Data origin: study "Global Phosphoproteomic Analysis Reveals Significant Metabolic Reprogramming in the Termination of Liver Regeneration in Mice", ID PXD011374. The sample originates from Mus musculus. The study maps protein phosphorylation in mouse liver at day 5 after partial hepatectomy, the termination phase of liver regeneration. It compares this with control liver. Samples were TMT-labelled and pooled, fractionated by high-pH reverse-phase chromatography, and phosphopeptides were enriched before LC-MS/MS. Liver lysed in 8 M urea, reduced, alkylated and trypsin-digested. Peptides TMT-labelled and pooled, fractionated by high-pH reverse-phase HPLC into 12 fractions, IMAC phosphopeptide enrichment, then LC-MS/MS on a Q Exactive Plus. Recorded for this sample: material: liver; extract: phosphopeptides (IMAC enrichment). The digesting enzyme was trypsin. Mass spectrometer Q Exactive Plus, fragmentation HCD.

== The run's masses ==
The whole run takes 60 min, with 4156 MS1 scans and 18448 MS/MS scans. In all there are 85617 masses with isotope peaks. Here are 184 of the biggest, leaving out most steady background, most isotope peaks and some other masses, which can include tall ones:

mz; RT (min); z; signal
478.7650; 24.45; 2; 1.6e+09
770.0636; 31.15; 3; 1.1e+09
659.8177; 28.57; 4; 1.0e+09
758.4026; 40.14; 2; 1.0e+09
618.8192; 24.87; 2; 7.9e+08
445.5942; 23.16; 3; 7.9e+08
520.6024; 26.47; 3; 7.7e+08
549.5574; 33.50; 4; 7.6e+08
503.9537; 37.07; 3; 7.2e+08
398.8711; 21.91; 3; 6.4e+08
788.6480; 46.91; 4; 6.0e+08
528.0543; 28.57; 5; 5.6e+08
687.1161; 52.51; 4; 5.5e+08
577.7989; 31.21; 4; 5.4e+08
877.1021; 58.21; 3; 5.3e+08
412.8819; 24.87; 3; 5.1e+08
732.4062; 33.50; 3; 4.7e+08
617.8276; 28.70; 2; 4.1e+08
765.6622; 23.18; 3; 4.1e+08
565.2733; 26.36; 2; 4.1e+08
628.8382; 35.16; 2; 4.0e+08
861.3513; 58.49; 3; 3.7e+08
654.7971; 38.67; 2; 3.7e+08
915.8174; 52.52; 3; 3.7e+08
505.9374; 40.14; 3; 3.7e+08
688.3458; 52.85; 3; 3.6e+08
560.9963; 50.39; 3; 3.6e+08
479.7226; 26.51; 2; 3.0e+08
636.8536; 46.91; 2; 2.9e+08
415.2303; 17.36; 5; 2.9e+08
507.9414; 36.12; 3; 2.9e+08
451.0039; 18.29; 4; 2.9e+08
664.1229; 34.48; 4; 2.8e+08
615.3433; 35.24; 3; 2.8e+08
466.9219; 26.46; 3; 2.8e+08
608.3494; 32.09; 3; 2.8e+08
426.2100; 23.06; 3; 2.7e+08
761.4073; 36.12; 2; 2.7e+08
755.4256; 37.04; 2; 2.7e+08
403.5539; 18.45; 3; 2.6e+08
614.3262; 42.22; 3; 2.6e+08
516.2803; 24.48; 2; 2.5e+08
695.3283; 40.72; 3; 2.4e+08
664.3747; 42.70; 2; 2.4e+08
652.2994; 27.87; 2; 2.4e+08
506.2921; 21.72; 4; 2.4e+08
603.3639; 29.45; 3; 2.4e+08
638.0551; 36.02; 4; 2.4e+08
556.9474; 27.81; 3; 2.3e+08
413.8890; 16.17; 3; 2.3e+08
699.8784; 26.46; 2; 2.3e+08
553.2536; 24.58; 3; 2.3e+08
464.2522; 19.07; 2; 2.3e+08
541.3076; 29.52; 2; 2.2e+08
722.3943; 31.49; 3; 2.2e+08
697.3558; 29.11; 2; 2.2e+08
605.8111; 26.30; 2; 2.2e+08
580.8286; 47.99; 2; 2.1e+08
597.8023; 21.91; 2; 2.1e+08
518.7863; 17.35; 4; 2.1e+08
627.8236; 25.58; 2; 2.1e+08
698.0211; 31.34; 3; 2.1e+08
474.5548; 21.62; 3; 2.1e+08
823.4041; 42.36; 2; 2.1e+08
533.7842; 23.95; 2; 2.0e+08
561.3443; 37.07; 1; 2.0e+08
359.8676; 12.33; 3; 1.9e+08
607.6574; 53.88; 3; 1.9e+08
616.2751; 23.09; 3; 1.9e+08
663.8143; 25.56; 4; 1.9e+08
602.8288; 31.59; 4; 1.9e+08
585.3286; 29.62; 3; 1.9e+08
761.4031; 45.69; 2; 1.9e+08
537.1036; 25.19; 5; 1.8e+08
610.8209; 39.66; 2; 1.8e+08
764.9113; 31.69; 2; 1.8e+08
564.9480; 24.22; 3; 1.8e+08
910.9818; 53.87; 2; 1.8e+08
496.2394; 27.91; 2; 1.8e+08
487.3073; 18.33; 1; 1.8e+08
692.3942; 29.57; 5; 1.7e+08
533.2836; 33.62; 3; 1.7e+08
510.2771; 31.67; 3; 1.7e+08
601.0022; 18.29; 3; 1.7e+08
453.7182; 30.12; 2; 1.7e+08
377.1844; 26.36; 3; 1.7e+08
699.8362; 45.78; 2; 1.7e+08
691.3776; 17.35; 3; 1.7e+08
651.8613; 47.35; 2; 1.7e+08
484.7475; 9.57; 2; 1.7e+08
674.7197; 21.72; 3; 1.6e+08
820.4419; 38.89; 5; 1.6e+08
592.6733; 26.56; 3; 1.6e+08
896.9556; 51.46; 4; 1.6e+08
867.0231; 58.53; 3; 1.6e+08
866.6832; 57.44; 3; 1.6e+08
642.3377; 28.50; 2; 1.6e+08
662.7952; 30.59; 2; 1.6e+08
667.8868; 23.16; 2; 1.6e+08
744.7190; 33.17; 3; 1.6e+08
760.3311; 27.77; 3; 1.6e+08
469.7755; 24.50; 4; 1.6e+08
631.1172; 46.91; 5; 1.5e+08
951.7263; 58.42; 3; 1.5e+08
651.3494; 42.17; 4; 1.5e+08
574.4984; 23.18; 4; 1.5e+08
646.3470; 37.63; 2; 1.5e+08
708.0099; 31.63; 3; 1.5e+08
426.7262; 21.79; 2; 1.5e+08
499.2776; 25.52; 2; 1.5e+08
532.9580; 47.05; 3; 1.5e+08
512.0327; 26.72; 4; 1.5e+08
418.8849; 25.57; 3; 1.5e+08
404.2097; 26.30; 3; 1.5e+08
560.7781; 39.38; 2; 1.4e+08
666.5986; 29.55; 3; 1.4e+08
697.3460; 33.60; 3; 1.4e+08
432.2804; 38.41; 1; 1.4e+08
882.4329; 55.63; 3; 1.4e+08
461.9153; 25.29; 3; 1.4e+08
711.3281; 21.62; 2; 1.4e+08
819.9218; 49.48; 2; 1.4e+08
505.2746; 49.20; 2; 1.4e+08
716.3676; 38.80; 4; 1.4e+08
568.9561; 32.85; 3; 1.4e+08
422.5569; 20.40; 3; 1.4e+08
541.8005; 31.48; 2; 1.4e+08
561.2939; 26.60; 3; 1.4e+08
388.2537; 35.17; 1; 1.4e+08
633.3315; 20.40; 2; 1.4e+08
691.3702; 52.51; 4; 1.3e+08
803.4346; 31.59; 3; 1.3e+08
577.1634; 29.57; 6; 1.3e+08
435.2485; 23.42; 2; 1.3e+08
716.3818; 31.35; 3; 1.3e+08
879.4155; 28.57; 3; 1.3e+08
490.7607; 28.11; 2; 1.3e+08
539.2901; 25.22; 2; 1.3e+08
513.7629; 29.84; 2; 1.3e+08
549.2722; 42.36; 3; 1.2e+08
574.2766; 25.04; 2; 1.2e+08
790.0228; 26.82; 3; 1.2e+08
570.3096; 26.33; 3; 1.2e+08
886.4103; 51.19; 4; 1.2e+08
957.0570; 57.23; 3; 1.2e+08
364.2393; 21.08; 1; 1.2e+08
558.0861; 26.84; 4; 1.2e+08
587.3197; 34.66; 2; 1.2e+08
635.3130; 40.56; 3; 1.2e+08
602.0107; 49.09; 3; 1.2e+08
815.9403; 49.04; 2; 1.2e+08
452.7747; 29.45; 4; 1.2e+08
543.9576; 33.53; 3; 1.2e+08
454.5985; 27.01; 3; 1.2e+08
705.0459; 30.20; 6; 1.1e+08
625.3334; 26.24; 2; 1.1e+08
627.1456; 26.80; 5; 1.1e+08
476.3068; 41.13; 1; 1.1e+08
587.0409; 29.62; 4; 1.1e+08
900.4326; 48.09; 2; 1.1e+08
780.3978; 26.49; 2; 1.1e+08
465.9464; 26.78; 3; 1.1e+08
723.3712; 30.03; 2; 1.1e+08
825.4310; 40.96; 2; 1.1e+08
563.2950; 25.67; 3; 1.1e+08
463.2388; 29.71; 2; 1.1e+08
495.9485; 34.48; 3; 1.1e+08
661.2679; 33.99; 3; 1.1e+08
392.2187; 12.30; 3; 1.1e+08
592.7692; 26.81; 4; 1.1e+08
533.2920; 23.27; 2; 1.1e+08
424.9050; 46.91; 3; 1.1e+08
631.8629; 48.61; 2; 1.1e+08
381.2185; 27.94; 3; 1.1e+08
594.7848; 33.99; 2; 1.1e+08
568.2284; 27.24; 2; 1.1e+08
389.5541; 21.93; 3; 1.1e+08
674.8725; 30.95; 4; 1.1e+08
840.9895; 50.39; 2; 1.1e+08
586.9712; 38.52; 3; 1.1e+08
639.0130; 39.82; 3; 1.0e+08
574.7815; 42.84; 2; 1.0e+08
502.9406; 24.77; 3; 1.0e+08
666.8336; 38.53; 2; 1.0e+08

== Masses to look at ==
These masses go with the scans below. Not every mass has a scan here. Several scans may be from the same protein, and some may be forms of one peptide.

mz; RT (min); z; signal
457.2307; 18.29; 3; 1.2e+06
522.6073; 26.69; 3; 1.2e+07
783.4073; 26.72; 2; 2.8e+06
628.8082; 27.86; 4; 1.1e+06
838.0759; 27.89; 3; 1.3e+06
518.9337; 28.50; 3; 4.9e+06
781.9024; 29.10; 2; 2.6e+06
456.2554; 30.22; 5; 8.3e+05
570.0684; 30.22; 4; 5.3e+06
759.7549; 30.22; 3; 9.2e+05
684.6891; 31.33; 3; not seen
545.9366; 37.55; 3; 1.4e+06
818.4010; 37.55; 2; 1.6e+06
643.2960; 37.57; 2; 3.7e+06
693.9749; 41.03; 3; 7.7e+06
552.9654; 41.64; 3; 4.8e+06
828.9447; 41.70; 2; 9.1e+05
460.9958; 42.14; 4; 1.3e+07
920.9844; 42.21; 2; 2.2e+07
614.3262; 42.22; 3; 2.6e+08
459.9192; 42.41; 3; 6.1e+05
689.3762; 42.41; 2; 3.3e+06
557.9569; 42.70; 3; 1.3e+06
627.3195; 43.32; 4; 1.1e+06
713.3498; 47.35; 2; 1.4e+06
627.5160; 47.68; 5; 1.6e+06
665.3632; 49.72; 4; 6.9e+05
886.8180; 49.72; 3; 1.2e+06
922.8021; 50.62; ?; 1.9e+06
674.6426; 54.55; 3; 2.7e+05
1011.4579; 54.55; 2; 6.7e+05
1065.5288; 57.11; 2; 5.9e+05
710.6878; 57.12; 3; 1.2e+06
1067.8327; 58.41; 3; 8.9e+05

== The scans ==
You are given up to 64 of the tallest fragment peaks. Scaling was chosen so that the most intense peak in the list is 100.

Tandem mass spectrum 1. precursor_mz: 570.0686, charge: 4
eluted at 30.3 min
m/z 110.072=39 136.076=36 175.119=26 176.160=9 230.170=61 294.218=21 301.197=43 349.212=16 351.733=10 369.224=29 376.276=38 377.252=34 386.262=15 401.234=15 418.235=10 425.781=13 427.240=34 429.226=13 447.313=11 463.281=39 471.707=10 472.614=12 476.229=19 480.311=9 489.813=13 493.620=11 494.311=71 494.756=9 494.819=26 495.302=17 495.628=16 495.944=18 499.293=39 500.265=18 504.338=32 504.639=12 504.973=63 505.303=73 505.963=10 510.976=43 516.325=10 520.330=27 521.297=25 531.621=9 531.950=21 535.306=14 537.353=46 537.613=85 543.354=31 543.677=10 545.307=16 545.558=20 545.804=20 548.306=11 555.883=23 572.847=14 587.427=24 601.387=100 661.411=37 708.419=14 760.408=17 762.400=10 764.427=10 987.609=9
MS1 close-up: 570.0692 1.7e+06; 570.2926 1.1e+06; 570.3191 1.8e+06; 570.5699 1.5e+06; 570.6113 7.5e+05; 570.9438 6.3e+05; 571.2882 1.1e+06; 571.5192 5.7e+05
Call: (+229.16)-K(+229.16)PPS(+79.97)HPPPHYPGAK(+229.16) (99%)
Source protein: Isoform 2 of Dysferlin (Dysf, Q9ESD7-2) (or a close relative)
Ions assigned: immonium H 110.072, immonium Y 136.076, tag ion 230.170, b1++ 294.218, y4++ 301.197, y1 376.276, b4-H3PO4++ 425.781, b7+++ 427.240, int. HPPP 429.226, y2 447.313, b5-H3PO4++ 494.311, y3 504.338, y8++ 548.306, b1 587.427, y4 601.387, b9-H3PO4++ 708.419, b5-H3PO4 987.609

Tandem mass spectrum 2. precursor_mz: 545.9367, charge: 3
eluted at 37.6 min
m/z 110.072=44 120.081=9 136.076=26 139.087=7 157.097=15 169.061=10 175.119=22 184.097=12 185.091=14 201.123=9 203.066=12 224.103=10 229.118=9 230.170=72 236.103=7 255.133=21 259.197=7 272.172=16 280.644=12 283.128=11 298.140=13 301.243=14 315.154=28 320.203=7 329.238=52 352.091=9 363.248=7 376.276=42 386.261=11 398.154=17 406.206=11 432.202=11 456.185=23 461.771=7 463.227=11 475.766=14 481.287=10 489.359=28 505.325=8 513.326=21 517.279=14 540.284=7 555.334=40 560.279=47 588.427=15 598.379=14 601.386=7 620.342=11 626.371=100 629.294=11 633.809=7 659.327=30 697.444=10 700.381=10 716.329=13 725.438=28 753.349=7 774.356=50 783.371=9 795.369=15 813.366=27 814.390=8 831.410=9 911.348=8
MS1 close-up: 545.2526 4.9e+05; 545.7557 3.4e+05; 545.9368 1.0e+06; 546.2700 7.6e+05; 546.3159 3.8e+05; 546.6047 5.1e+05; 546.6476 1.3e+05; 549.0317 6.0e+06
Call: (+229.16)-VPEAVPSS(+79.97)PGSGSR (95%)
Source protein: Crystallin beta-gamma domain containing 1 (Crybg1, A0A0G2JG52)
Ions assigned: y1 175.119, tag ion 230.170, y6++ 280.644, int. PEA 298.140, a1 301.243, y7-H3PO4++ 315.154, b1 329.238, int. PSS(+79.97) 352.091, y4 406.206, y9++ 456.185, y5 463.227, b3 555.334, y6 560.279, a4 598.379, b4 626.371, a5 697.444, y8-H3PO4 716.329, b5 725.438

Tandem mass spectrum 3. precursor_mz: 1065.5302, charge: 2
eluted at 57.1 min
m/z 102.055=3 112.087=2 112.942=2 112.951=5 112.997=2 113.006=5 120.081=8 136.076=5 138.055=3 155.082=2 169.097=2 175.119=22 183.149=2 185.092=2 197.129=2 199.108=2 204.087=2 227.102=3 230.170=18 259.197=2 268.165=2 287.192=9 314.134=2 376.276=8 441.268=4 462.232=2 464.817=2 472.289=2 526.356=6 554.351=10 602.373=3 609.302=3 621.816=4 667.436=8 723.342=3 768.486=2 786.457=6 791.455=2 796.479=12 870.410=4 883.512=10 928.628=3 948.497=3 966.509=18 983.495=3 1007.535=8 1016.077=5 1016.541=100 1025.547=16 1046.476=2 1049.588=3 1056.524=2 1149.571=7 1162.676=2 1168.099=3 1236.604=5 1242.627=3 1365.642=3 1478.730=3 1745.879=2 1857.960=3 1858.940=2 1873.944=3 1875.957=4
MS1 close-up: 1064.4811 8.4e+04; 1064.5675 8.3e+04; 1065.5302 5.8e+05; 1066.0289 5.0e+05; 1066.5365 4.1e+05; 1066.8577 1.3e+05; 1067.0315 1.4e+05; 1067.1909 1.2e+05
Call: (+229.16)-GPGLLESPS(+79.97)IFNFTADR (95%)
Source protein: La-related protein 4B (Larp4b, Q6A0A2)
Ions assigned: immonium E 102.055, immonium R-NH3 112.087, immonium F 120.081, int. PG 155.082, y1 175.119, int. SP 185.092, tag ion 230.170, a1 259.197, int. PGL 268.165, b1 287.192, int. ESP 314.134, b3 441.268, y4 462.232, a4 526.356, b4 554.351, y5 609.302, b5 667.436, y6 723.342, a6 768.486, b6 796.479, y7 870.410, b7 883.512, y8 983.495, prec-H3PO4++ 1016.541, b9-H3PO4 1049.588, prec-H2O++ 1056.524, y10-H3PO4 1149.571, b10-H3PO4 1162.676, y11-H3PO4 1236.604, b10-H2O 1242.627, y12-H3PO4 1365.642, y13-H3PO4 1478.730, y16-H3PO4 1745.879, b16-H3PO4 1857.960

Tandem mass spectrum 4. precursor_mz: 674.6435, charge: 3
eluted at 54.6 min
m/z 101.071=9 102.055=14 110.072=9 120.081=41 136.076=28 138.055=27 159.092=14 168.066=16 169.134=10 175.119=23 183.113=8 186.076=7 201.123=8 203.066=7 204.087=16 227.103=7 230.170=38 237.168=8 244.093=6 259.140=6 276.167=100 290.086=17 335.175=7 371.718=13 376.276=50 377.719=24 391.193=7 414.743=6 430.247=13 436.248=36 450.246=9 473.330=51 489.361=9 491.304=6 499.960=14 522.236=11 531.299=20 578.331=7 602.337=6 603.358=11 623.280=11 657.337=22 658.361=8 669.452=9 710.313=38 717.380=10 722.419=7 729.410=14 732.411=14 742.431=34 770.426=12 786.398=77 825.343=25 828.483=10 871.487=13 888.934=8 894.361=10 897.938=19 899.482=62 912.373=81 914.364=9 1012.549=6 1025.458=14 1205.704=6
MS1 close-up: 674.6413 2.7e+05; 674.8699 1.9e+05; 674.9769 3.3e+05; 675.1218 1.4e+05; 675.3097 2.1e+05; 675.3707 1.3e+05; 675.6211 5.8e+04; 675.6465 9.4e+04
Call: (+229.16)-AETWS(+79.97)LLSDSTMDTR (99%)
Source protein: Isoform 2 of Dysferlin (Dysf, Q9ESD7-2) (or a close relative)
Ions assigned: immonium E 102.055, immonium W 159.092, y1 175.119, int. LS-H2O 183.113, int. LS 201.123, int. SD 203.066, tag ion 230.170, y2-NH3 259.140, y2 276.167, y3 391.193, b2 430.247, y4 522.236, b3 531.299, y5 623.280, y6 710.313, b4 717.380, b5-H3PO4 786.398, y7 825.343, y8-H2O 894.361, b6-H3PO4 899.482, y8 912.373, y9 1025.458

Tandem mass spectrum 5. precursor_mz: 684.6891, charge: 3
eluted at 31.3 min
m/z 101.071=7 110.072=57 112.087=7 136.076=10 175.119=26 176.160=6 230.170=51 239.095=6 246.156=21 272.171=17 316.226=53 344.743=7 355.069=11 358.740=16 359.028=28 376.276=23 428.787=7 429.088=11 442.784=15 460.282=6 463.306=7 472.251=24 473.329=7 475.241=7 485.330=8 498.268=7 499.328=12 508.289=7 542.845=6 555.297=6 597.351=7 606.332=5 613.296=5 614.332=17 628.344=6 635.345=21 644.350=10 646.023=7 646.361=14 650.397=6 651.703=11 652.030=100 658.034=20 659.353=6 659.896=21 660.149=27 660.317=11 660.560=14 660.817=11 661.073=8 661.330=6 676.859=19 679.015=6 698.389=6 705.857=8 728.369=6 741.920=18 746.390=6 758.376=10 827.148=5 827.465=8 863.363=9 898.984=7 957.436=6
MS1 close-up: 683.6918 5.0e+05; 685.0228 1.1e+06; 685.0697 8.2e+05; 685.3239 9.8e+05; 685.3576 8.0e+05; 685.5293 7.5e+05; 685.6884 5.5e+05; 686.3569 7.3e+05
Call: (+229.16)-K(+229.16)EPAISSQNS(+79.97)PEAR (90%) / (+229.16)-K(+229.16)EPAISS(+79.97)QNSPEAR (5%)
The doubt is over which residue is modified.
Source protein: Transcription elongation factor A protein 1 (Tcea1, P10711)
Ions assigned under the best match: immonium Q 101.071, immonium R-NH3 112.087, y1 175.119, tag ion 230.170, y2 246.156, b2++ 358.740, b4++ 442.784, y4 472.251, b5++ 499.328, b6++ 542.845, prec-H3PO4+++ 652.030, prec-NH3+++ 679.015, b10-H3PO4++ 741.920, y9-H3PO4 957.436

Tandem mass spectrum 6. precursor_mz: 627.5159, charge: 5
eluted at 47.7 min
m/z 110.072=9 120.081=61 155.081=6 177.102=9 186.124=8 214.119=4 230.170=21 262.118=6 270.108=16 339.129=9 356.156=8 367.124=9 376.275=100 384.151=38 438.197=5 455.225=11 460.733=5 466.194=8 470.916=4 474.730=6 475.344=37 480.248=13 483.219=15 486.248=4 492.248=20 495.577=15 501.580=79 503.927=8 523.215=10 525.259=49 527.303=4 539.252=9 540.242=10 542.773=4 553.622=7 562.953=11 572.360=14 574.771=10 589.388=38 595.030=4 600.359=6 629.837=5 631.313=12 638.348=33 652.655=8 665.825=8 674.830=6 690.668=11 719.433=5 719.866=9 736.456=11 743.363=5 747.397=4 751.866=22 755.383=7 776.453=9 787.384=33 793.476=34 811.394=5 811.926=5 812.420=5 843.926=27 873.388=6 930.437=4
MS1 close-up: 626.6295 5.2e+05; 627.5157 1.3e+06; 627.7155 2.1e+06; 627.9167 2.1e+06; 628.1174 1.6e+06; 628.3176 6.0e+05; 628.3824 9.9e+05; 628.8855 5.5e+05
Call: unassigned

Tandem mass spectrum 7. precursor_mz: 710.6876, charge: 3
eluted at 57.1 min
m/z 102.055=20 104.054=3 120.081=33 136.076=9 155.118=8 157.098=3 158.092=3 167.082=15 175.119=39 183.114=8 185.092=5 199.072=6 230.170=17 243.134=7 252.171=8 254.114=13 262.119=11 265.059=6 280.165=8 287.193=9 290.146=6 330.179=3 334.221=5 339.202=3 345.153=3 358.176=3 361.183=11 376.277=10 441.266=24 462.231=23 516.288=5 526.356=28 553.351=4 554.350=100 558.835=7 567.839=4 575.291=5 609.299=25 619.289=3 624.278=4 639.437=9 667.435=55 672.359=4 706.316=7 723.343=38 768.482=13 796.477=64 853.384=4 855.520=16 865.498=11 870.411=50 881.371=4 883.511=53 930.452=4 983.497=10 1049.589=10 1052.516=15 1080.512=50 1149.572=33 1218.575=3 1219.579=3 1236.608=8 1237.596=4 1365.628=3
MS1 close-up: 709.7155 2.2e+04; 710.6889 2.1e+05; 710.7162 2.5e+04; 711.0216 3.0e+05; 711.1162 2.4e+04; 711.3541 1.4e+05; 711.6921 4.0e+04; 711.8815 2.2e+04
The same neutral mass as scan 3, in a different charge state and at about the same time. Recurring here: that scan's b6, b7, y1, y4, y5, y6, y7 and y8.
Call: (+229.16)-GPGLLESPS(+79.97)IFNFTADR (99%)
Source protein: La-related protein 4B (Larp4b, Q6A0A2)
Ions assigned: immonium E 102.055, immonium F 120.081, int. SP-CO 157.098, y1-NH3 158.092, int. SP-H2O 167.082, y1 175.119, int. SP 185.092, tag ion 230.170, int. LE 243.134, int. FN 262.119, int. PS(+79.97) 265.059, b1 287.193, y2 290.146, y3 361.183, b3 441.266, y4 462.231, a4 526.356, b4 554.350, y10-H3PO4++ 575.291, y5 609.299, y10++ 624.278, a5 639.437, b5 667.435, y6-NH3 706.316, y6 723.343, a6 768.482, b6 796.477, y7-NH3 853.384, a7 855.520, b7-H2O 865.498, y7 870.411, b7 883.511, y8 983.497, b9-H3PO4 1049.589, y9-H3PO4 1052.516, y10-H3PO4 1149.572, y11-H3PO4 1236.608

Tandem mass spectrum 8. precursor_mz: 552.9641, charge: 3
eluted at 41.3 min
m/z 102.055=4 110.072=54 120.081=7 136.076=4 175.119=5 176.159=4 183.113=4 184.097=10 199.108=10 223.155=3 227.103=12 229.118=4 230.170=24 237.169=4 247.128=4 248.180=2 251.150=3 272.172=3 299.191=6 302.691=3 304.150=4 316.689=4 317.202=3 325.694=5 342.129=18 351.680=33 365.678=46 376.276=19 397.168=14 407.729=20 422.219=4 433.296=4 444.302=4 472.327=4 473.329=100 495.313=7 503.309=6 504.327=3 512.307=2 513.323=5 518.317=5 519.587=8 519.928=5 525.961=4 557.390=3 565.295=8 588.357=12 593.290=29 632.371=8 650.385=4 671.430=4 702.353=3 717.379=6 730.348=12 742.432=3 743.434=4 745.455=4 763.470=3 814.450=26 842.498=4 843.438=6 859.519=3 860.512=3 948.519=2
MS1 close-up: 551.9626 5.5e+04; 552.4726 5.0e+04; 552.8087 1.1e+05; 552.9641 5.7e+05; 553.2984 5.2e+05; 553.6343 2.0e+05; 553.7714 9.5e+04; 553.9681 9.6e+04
Call: (+229.16)-S(+79.97)PVHLPEDPK(+229.16) (99%)
Source protein: La-related protein 4B (Larp4b, Q6A0A2)
Ions assigned: immonium E 102.055, immonium H 110.072, int. PE-CO 199.108, int. HL-CO 223.155, int. PE 227.103, tag ion 230.170, y2++ 237.169, int. HL 251.150, b4-H3PO4++ 316.689, int. PED 342.129, b4++ 365.678, y1 376.276, b1 397.168, y5++ 407.729, b5++ 422.219, y2 473.329, b3-H3PO4 495.313, a3 565.295, y3 588.357, b3 593.290, b4-H3PO4 632.371, a4 702.353, b4 730.348, b5-H3PO4 745.455, y5 814.450, b5 843.438

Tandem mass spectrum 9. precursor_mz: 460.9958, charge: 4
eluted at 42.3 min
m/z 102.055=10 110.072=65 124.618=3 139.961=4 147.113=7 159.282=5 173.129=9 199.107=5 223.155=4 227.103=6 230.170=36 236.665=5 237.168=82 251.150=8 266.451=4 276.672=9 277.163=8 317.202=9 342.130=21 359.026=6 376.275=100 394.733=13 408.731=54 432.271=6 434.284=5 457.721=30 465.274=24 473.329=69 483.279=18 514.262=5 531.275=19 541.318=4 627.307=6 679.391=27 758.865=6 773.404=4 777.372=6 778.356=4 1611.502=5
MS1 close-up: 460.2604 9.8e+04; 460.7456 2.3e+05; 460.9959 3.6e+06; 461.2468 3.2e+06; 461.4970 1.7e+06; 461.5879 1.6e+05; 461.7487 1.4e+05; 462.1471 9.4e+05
Against scan 8, this peptide measures about 184.08 Da heavier. Recurring here: scan 8's y1, y2 and y2++. Moved by the same mass, divided by the ion's charge: scan 8's b3 to 777.372 (b5 here), b4++ to 457.721 (b6++ here), b5++ to 514.262 (b7++ here).
Call: (+229.16)-SPS(+79.97)PVHLPEDPK(+229.16) (95%)
Source protein: La-related protein 4B (Larp4b, Q6A0A2)
Ions assigned: immonium E 102.055, immonium H 110.072, int. PE-CO 199.107, int. HL-CO 223.155, int. PE 227.103, tag ion 230.170, y2++ 237.168, int. HL 251.150, b1 317.202, int. PED 342.130, y1 376.275, b6-H3PO4++ 408.731, b6++ 457.721, b7-H3PO4++ 465.274, y2 473.329, b3-H3PO4 483.279, b7++ 514.262, b9++ 627.307, b5-H3PO4 679.391, b5 777.372

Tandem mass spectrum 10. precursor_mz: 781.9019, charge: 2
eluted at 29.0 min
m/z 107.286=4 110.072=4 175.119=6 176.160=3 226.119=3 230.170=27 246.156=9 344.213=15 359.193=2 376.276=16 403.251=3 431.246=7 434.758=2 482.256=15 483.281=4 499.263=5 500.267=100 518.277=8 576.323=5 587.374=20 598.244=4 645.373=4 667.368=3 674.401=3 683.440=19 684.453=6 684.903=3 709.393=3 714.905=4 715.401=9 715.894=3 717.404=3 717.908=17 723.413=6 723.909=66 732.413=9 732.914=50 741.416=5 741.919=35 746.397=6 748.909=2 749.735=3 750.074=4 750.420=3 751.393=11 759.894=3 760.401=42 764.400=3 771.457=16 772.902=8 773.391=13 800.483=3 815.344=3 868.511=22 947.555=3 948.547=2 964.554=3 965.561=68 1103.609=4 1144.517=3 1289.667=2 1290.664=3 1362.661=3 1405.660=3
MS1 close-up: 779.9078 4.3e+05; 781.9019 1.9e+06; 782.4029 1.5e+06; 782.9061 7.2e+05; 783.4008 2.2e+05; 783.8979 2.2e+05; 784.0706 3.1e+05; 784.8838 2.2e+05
Call: (+229.16)-NSS(+79.97)PPPSPNK(+229.16) (99%)
Source protein: Plasma membrane calcium-transporting ATPase 1 (Atp2b1, G5E829)
Ions assigned: tag ion 230.170, b1 344.213, y1 376.276, a2 403.251, b2 431.246, y6++ 434.758, y7++ 483.281, b3-H3PO4 500.267, y3 587.374, b3 598.244, y4 674.401, prec-H3PO4++ 732.914, y5 771.457, prec-H2O++ 772.902, prec-NH3++ 773.391, y6 868.511, y7-H2O 947.555, y7 965.561

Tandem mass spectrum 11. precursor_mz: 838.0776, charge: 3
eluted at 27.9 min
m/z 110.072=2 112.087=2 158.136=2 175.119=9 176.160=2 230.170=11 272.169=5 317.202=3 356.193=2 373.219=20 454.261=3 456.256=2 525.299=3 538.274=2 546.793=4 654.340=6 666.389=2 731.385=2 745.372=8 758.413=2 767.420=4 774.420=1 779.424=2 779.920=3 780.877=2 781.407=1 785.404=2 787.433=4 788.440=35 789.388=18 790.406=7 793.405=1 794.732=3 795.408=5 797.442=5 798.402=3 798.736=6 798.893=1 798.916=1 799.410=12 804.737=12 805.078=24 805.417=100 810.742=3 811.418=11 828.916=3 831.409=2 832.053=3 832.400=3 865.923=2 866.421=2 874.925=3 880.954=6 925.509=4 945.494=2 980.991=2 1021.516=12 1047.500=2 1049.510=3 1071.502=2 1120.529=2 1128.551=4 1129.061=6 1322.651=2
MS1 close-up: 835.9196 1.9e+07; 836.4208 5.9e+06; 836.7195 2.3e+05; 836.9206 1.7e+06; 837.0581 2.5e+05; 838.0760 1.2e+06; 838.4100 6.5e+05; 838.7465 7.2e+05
Call: (+229.16)-SHAEGPQRPGQDATSPLT(+79.97)PTR (85%) / (+229.16)-SHAEGPQRPGQDATS(+79.97)PLTPTR (15%)
The doubt is over which residue is modified.
Source protein: Crystallin beta-gamma domain containing 1 (Crybg1, A0A0G2JG52)
Ions assigned under the best match: immonium H 110.072, immonium R-NH3 112.087, y1 175.119, tag ion 230.170, b1 317.202, y3-NH3 356.193, y3 373.219, b2 454.261, y4-H3PO4 456.256, b3 525.299, b8-NH3++ 538.274, b8++ 546.793, b4 654.340, y6-H3PO4 666.389, b12++ 745.372, b6-H2O 790.406, prec-H3PO4+++ 805.417, b14++ 831.409, prec-NH3+++ 832.400, b15-H2O++ 865.923, b15-NH3++ 866.421, b15++ 874.925, y17-H3PO4++ 880.954, y9-H3PO4 925.509, y19-H3PO4++ 980.991, b18-H3PO4++ 1021.516

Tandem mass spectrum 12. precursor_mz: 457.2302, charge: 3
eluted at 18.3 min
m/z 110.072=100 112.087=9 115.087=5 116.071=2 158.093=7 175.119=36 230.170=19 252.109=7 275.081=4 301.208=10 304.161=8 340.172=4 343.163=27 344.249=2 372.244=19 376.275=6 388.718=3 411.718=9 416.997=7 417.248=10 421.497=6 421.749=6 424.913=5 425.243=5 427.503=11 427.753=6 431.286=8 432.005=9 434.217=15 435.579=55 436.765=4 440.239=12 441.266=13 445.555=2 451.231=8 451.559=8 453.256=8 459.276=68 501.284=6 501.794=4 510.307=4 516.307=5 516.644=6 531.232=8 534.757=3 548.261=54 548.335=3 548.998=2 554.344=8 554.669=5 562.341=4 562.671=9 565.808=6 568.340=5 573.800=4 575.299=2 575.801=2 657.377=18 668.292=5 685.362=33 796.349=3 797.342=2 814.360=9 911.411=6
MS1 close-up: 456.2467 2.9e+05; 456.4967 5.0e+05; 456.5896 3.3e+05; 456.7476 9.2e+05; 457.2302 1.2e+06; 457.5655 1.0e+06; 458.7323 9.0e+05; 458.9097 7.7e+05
Call: (+229.16)-AASPEHNC(+57.02)VR (90%)
Source protein: Acyl-coenzyme A synthetase ACSM5, mitochondrial (Acsm5, Q8BGA8)
Ions assigned: immonium H 110.072, immonium R-NH3 112.087, y1-NH3 158.093, y1 175.119, tag ion 230.170, int. HN 252.109, int. NC(+57.02) 275.081, b1 301.208, y5++ 343.163, a2 344.249, b2 372.244, b6++ 411.718, a3 431.286, y3 434.217, b3-H2O 441.266, prec-H2O+++ 451.231, prec-NH3+++ 451.559, b3 459.276, y4-NH3 531.232, y4 548.261, y5-NH3 668.292, y6-H2O 796.349, y6-NH3 797.342, y6 814.360, y7 911.411

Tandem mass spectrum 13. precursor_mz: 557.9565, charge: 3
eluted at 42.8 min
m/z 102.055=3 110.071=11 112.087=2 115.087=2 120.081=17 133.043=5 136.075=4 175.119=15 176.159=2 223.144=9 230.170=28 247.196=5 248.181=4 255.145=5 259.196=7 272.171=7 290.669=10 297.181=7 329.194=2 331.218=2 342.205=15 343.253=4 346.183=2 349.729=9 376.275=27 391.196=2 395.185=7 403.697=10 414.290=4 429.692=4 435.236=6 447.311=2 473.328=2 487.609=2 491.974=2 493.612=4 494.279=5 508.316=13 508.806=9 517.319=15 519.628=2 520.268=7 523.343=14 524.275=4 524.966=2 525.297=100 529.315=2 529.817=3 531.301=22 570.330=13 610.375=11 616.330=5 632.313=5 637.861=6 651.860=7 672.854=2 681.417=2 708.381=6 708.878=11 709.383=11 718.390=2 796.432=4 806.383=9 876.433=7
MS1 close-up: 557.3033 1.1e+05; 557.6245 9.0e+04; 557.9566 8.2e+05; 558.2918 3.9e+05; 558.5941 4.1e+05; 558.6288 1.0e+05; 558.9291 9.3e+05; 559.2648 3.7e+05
Call: (+229.16)-LAAGRPFNT(+79.97)YPR (99%)
Source protein: Serine/threonine-protein kinase PAK 4 (Pak4, Q8BTW9)
Ions assigned: immonium R-NH3 112.087, immonium F 120.081, immonium Y 136.075, y1 175.119, tag ion 230.170, y2-NH3 255.145, y2 272.171, b1 343.253, b5++ 349.729, b2 414.290, y3 435.236, prec-H3PO4+++ 525.297, b9-H3PO4++ 570.330, y5-H3PO4 632.313, b10-H3PO4++ 651.860, y7-H3PO4 876.433

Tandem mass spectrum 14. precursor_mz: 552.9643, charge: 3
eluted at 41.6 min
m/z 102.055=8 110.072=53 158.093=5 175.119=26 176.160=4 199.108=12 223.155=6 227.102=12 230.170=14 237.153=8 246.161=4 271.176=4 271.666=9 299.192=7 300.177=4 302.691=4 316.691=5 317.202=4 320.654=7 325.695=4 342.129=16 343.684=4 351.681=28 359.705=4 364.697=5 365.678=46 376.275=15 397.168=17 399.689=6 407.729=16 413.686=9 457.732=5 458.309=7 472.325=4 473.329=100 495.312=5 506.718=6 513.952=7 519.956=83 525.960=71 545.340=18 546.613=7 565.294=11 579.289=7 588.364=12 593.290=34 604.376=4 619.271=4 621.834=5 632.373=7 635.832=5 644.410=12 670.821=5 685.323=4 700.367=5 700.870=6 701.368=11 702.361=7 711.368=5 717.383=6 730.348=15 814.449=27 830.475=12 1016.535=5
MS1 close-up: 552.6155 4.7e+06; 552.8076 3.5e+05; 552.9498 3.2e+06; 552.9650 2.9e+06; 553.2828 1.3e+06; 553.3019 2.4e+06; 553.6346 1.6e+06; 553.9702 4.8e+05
The same precursor as scan 8 and at about the same time. Shared peaks include scan 8's b1, b3, b4, b4++, y1, y2, y5 and y5++.
Call: (+229.16)-S(+79.97)PVHLPEDPK(+229.16) (99%)
Source protein: La-related protein 4B (Larp4b, Q6A0A2)
Ions assigned: immonium E 102.055, immonium H 110.072, int. PE-CO 199.108, int. PE 227.102, tag ion 230.170, b4-H3PO4++ 316.691, int. PED 342.129, b4++ 365.678, y1 376.275, b1 397.168, y5++ 407.729, y2 473.329, b3-H3PO4 495.312, a3 565.294, b3 593.290, b4-H3PO4 632.373, y4-NH3 700.367, b4 730.348, y5 814.449

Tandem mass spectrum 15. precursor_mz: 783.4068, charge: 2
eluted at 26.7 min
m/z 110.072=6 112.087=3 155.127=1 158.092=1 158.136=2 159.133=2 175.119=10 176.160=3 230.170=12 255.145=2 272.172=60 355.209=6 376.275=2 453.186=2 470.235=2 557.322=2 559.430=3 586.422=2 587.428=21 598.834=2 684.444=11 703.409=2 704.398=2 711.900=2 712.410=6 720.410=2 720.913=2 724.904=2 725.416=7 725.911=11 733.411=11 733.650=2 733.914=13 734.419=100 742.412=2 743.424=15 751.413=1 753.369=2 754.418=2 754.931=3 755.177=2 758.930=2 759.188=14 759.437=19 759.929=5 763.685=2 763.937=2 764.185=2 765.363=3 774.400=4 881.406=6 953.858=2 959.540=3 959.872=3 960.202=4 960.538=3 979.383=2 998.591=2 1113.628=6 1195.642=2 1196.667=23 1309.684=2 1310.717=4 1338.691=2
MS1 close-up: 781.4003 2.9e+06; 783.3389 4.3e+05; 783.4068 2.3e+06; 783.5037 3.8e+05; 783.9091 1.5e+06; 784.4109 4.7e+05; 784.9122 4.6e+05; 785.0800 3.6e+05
Call: (+229.16)-K(+229.16)PGAGEDT(+79.97)PR (99%)
Source protein: Cyclin-G-associated kinase (Gak, Q99KY4)
Ions assigned: immonium R-NH3 112.087, y1-NH3 158.092, y1 175.119, tag ion 230.170, y2-NH3 255.145, y2 272.172, y3-H3PO4 355.209, y3 453.186, y4-H3PO4 470.235, b7++ 557.322, a1 559.430, b1 587.428, b8-H3PO4++ 598.834, prec-H3PO4++ 734.419, prec-H2O++ 774.400, y9-H3PO4 881.406, y9 979.383, b7 1113.628, b8-H3PO4 1196.667

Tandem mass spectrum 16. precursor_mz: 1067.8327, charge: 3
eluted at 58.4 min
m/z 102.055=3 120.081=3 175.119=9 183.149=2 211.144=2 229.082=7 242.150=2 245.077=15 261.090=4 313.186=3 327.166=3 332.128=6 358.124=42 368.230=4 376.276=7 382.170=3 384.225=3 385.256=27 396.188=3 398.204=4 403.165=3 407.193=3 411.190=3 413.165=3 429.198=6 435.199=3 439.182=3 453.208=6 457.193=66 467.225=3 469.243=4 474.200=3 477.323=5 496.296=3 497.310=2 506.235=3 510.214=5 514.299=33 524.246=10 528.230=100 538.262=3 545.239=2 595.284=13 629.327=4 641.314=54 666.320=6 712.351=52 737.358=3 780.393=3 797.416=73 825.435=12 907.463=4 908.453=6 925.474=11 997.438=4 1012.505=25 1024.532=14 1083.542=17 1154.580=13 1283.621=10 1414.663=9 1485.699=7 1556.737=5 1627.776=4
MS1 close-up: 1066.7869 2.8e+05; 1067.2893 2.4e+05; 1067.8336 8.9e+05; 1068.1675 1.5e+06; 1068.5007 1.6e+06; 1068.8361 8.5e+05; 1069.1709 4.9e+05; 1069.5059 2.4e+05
Call: (+42.01)-ADEVALALQAAGS(+79.97)PSAAAAMEAASQPADEPLR (90%) / (+42.01)-ADEVALALQAAGSPS(+79.97)AAAAMEAASQPADEPLR (10%)
The doubt is over which residue is modified.
Source protein: NAD-dependent protein deacetylase sirtuin-1 (Sirt1, Q923E4)
Ions assigned under the best match: immonium E 102.055, y1 175.119, int. PL-CO 183.149, int. PL 211.144, b2 229.082, int. LQ 242.150, int. DE 245.077, int. ME 261.090, int. ALQ 313.186, int. PSAA 327.166, int. AME 332.128, b3 358.124, y3-NH3 368.230, int. ALQA 384.225, y3 385.256, int. PSAAA 398.204, int. AAME 403.165, int. PADE 413.165, a4 429.198, b4-H2O 439.182, b4 457.193, int. PSAAAA 469.243, b5-H2O 510.214, y4 514.299, b5 528.230, y5 629.327, b6 641.314, b7 712.351, y7-NH3 780.393, y7 797.416, b8 825.435, y8-H2O 907.463, y8-NH3 908.453, y8 925.474, y9 1012.505, b10 1024.532, y10 1083.542, y11 1154.580, y12 1283.621, y13 1414.663, y14 1485.699, y15 1556.737, y16 1627.776

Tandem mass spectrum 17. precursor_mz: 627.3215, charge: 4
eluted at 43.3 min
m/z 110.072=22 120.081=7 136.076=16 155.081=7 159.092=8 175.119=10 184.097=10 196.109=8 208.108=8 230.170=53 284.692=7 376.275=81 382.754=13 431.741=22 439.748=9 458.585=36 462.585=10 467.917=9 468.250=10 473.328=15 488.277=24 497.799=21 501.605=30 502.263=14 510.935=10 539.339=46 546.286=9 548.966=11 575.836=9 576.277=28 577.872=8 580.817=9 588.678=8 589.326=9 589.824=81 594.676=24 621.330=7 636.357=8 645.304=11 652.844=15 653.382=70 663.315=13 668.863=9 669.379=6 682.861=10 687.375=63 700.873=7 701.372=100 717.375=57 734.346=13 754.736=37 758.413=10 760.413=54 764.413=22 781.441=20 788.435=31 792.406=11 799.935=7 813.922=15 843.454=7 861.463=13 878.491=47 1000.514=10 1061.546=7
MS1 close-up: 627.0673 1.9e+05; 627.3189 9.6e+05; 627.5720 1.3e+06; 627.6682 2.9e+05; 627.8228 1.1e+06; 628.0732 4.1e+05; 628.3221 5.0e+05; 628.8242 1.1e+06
Call: unassigned

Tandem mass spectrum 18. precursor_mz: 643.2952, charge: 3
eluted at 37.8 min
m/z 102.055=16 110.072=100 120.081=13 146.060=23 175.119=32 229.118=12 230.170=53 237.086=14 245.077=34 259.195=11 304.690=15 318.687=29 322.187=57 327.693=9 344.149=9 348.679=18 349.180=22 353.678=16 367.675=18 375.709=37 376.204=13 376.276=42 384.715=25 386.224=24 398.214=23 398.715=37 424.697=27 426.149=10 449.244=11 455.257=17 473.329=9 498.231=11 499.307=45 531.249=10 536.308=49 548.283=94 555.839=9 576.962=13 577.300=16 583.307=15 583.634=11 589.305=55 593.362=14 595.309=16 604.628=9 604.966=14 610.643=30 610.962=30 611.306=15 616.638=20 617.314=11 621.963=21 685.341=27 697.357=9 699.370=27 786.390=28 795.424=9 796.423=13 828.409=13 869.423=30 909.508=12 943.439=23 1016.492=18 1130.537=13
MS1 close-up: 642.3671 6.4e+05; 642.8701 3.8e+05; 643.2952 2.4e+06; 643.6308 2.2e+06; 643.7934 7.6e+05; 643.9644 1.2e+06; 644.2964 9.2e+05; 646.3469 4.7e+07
Call: (+229.16)-S(+79.97)SIHNFM(+15.99)THPEFR (65%) / (+229.16)-SS(+79.97)IHNFM(+15.99)THPEFR (35%)
The doubt is over which residue is modified.
Source protein: Plasma membrane calcium-transporting ATPase 1 (Atp2b1, G5E829)
Ions assigned under the best match: immonium E 102.055, immonium H 110.072, immonium F 120.081, y1 175.119, tag ion 230.170, b4-H3PO4++ 318.687, y2 322.187, b4++ 367.675, b5-H3PO4++ 375.709, b2-H3PO4 386.224, b5++ 424.697, b6-H3PO4++ 449.244, b6++ 498.231, b3-H3PO4 499.307, y4 548.283, prec-CH4SO+++ 621.963, y5 685.341, y6 786.390, y7-CH4SO 869.423, y8-CH4SO 1016.492, y9-CH4SO 1130.537

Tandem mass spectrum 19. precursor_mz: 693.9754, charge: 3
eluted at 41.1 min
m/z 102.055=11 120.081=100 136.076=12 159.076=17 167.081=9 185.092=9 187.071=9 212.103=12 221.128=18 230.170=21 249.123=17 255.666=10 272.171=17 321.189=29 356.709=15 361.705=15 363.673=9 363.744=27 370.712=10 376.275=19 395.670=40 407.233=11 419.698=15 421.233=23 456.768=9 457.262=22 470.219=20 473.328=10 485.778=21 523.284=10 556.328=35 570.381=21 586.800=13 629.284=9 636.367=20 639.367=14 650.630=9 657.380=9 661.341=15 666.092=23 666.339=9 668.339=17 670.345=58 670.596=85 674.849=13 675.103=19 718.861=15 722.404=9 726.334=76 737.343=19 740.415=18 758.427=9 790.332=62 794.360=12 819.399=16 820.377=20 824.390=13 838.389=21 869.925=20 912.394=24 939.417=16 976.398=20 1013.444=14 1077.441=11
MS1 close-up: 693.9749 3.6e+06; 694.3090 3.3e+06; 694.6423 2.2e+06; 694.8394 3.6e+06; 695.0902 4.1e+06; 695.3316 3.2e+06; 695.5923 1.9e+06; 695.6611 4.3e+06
Call: (+229.16)-ASS(+79.97)VTTFTGEPNM(+15.99)C(+57.02)PR (60%) / (+229.16)-AS(+79.97)SVTTFTGEPNM(+15.99)C(+57.02)PR (35%)
The doubt is over which residue is modified.
Source protein: Cysteine-rich protein 2 (Crip2, Q9DCT8)
Ions assigned under the best match: immonium E 102.055, immonium F 120.081, tag ion 230.170, y2 272.171, y6-CH4SO++ 363.673, y6++ 395.670, b3-H3PO4 457.262, b4-H3PO4 556.328, y5-CH4SO 629.284, b5-H3PO4 657.380, y6-CH4SO 726.334, b5-H2O 737.343, b6-H3PO4 758.427, y6 790.332, b6-H2O 838.389, y8-CH4SO 912.394, y8 976.398, y9-CH4SO 1013.444, y9 1077.441

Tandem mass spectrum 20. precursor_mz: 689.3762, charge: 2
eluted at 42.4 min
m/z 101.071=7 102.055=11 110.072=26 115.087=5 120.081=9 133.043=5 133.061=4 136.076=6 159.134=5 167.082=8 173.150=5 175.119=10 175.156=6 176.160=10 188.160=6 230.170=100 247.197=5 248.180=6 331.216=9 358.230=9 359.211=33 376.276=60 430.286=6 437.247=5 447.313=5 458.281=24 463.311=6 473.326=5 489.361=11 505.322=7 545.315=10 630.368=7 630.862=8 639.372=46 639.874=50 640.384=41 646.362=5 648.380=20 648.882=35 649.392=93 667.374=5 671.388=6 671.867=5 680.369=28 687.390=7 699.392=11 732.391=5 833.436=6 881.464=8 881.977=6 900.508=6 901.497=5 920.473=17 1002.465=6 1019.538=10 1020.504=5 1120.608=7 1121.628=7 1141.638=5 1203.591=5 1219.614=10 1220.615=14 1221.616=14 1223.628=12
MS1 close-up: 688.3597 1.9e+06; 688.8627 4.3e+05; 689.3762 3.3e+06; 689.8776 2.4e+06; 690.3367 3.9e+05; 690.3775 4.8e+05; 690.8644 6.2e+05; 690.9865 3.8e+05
Call: (+229.16)-EVSTY(+79.97)IK(+229.16) (99%)
Source protein: Elongation factor 1-alpha 1 (Eef1a1, P10126)
Ions assigned: immonium E 102.055, immonium Y 136.076, tag ion 230.170, a1 331.216, b1 359.211, y1 376.276, a2 430.286, b2 458.281, y2 489.361, b3 545.315, prec-H3PO4++ 640.384, b4 646.362, prec-H2O++ 680.369, y3 732.391, y4 833.436, y5 920.473, b6 1002.465, y6 1019.538

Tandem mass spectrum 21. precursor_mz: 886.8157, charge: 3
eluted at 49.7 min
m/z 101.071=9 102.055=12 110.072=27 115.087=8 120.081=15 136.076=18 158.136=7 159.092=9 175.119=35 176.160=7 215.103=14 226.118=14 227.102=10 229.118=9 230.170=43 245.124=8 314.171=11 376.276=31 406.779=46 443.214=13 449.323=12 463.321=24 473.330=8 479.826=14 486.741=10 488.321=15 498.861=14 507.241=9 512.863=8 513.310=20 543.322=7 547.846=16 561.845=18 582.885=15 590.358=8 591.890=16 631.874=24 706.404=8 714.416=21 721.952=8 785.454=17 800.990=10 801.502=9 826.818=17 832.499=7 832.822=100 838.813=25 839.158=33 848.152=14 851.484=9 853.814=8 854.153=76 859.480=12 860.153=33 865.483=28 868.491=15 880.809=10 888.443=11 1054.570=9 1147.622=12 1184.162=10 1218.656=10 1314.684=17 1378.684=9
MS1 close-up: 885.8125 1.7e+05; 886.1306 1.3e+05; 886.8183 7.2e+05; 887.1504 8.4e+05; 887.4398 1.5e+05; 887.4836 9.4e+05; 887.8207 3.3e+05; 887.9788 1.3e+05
Call: (+229.16)-RK(+229.16)S(+79.97)LVGTPYWM(+15.99)APELISR (99%)
Source protein: Serine/threonine-protein kinase PAK 4 (Pak4, Q8BTW9)
Ions assigned: immonium E 102.055, immonium Y 136.076, immonium W 159.092, y1 175.119, tag ion 230.170, y2-NH3 245.124, b3-H3PO4++ 406.779, b4-H3PO4++ 463.321, y4 488.321, b5++ 561.845, b6++ 590.358, b7-H3PO4++ 591.890, b7-H2O++ 631.874, y6 714.416, b9-H3PO4++ 721.952, y7 785.454, prec-H3PO4+++ 854.153, prec-CH4SO+++ 865.483, y8-CH4SO 868.491, prec-H2O+++ 880.809, y9-CH4SO 1054.570, y11-CH4SO 1314.684, y11 1378.684

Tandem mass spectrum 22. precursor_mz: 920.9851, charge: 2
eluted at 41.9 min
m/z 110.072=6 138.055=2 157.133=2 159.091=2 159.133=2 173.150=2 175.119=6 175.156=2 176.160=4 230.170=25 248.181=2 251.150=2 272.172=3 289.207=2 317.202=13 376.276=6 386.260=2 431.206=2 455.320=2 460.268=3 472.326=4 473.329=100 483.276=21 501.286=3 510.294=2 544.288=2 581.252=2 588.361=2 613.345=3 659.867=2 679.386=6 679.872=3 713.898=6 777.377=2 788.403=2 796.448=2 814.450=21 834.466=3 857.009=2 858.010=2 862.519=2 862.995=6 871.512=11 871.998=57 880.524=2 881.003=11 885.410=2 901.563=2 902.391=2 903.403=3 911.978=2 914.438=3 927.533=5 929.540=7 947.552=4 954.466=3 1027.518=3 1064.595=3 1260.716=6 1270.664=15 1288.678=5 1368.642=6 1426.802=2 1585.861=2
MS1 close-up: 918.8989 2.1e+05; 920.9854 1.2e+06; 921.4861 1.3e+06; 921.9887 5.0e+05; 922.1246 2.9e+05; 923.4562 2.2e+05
The same neutral mass as scan 9, at another charge and at about the same time. The peaks in common include that scan's b1, b5, y1 and y2.
Call: (+229.16)-SPS(+79.97)PVHLPEDPK(+229.16) (99%)
Source protein: La-related protein 4B (Larp4b, Q6A0A2)
Ions assigned: immonium H 110.072, tag ion 230.170, int. HL 251.150, a1 289.207, b1 317.202, y1 376.276, a2 386.260, y2-H2O 455.320, y2 473.329, b3-H3PO4 483.276, b3 581.252, y3 588.361, y11-H3PO4++ 713.898, b5 777.377, y5-H2O 796.448, y5 814.450, prec-H3PO4++ 871.998, prec-H2O++ 911.978, b6 914.438, y6 927.533, b7-H3PO4 929.540, b7 1027.518, y7 1064.595, y9 1260.716, b10-H3PO4 1270.664, b10 1368.642, y11-H3PO4 1426.802

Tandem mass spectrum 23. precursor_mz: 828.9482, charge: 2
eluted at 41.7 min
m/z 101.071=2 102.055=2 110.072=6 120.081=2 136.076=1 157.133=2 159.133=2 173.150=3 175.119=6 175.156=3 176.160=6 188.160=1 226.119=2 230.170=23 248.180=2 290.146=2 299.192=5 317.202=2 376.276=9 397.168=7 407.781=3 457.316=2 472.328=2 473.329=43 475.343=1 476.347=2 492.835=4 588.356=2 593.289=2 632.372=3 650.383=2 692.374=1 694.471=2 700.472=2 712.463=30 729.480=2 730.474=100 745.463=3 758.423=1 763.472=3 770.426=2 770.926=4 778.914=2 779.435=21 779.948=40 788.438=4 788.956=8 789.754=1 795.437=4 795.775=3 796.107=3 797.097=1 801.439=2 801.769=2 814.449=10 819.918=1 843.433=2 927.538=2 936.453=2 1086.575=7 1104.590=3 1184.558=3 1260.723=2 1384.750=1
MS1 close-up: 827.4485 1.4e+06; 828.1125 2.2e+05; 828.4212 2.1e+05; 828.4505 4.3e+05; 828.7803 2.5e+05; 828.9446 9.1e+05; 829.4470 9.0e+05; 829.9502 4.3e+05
Same neutral mass as scan 14, at another charge and at about the same time. Recurring here: scan 14's b1, b3, y1, y2 and y5.
Call: (+229.16)-S(+79.97)PVHLPEDPK(+229.16) (99%)
Source protein: La-related protein 4B (Larp4b, Q6A0A2)
Ions assigned: immonium E 102.055, immonium H 110.072, tag ion 230.170, y1 376.276, b1 397.168, y2 473.329, y3 588.356, b3 593.289, b4-H3PO4 632.372, b5-H3PO4 745.463, prec-H3PO4++ 779.948, y5 814.449, b5 843.433, y6 927.538, b8-H3PO4 1086.575, b8 1184.558, y9 1260.723

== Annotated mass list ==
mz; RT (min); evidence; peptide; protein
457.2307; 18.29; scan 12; (+229.16)-AASPEHNC(+57.02)VR; Acsm5
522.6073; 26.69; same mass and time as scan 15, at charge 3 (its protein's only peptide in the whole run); (+229.16)-K(+229.16)PGAGEDT(+79.97)PR; Gak (rests on one peptide)
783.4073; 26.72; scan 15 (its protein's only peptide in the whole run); (+229.16)-K(+229.16)PGAGEDT(+79.97)PR; Gak (rests on one peptide)
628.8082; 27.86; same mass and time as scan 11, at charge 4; (+229.16)-SHAEGPQRPGQDATSPLT(+79.97)PTR (site uncertain); Crybg1
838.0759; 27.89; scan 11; (+229.16)-SHAEGPQRPGQDATSPLT(+79.97)PTR (site uncertain); Crybg1
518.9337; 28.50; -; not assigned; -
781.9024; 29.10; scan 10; (+229.16)-NSS(+79.97)PPPSPNK(+229.16); Atp2b1
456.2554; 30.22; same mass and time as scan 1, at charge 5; (+229.16)-K(+229.16)PPS(+79.97)HPPPHYPGAK(+229.16); Dysf (or a close relative)
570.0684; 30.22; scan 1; (+229.16)-K(+229.16)PPS(+79.97)HPPPHYPGAK(+229.16); Dysf (or a close relative)
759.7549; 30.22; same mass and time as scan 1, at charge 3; (+229.16)-K(+229.16)PPS(+79.97)HPPPHYPGAK(+229.16); Dysf (or a close relative)
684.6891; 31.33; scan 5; (+229.16)-K(+229.16)EPAISSQNS(+79.97)PEAR (site uncertain); Tcea1
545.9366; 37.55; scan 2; (+229.16)-VPEAVPSS(+79.97)PGSGSR; Crybg1
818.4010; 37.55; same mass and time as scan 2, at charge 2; (+229.16)-VPEAVPSS(+79.97)PGSGSR; Crybg1
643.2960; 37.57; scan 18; (+229.16)-S(+79.97)SIHNFM(+15.99)THPEFR (site uncertain); Atp2b1
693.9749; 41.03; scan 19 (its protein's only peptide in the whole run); (+229.16)-ASS(+79.97)VTTFTGEPNM(+15.99)C(+57.02)PR (site uncertain); Crip2 (rests on one peptide)
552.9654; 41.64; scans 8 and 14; (+229.16)-S(+79.97)PVHLPEDPK(+229.16); Larp4b
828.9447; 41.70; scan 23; (+229.16)-S(+79.97)PVHLPEDPK(+229.16); Larp4b
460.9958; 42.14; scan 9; (+229.16)-SPS(+79.97)PVHLPEDPK(+229.16); Larp4b
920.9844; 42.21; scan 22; (+229.16)-SPS(+79.97)PVHLPEDPK(+229.16); Larp4b
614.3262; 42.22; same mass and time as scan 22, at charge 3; (+229.16)-SPS(+79.97)PVHLPEDPK(+229.16); Larp4b
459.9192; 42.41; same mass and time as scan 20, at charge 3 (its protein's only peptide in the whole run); (+229.16)-EVSTY(+79.97)IK(+229.16); Eef1a1 (rests on one peptide)
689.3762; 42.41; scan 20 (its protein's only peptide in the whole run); (+229.16)-EVSTY(+79.97)IK(+229.16); Eef1a1 (rests on one peptide)
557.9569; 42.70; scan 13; (+229.16)-LAAGRPFNT(+79.97)YPR; Pak4
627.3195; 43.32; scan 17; not assigned; -
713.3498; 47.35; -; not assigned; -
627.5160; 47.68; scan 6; not assigned; -
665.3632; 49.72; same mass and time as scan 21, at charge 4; (+229.16)-RK(+229.16)S(+79.97)LVGTPYWM(+15.99)APELISR; Pak4
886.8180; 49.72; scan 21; (+229.16)-RK(+229.16)S(+79.97)LVGTPYWM(+15.99)APELISR; Pak4
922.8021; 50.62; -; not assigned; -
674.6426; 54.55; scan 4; (+229.16)-AETWS(+79.97)LLSDSTMDTR; Dysf (or a close relative)
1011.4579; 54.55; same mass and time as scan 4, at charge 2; (+229.16)-AETWS(+79.97)LLSDSTMDTR; Dysf (or a close relative)
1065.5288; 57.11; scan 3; (+229.16)-GPGLLESPS(+79.97)IFNFTADR; Larp4b
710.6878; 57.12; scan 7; (+229.16)-GPGLLESPS(+79.97)IFNFTADR; Larp4b
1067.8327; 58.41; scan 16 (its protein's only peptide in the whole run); (+42.01)-ADEVALALQAAGS(+79.97)PSAAAAMEAASQPADEPLR (site uncertain); Sirt1 (rests on one peptide)

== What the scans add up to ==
- Scans 1 and 4: 2 peptides of Isoform 2 of Dysferlin (Dysf, Q9ESD7-2). These scans cover residues 160-174 and 222-235 of its 2100 residues. Each could also come from a close relative.
- Scans 2 and 11: 2 peptides of Crystallin beta-gamma domain containing 1 (Crybg1, A0A0G2JG52). These scans cover residues 483-496 and 1012-1032 of its 2065 residues.
- Scans 3, 7, 8, 9, 14, 22 and 23: 3 peptides of La-related protein 4B (Larp4b, Q6A0A2). These scans cover residues 430-446 and 601-612 of its 741 residues.
- Scans 10 and 18: 2 peptides of Plasma membrane calcium-transporting ATPase 1 (Atp2b1, G5E829). These scans cover residues 1139-1151 and 1176-1185 of its 1220 residues.
- Scans 13 and 21: 2 peptides of Serine/threonine-protein kinase PAK 4 (Pak4, Q8BTW9). These scans cover residues 199-210 and 474-491 of its 593 residues.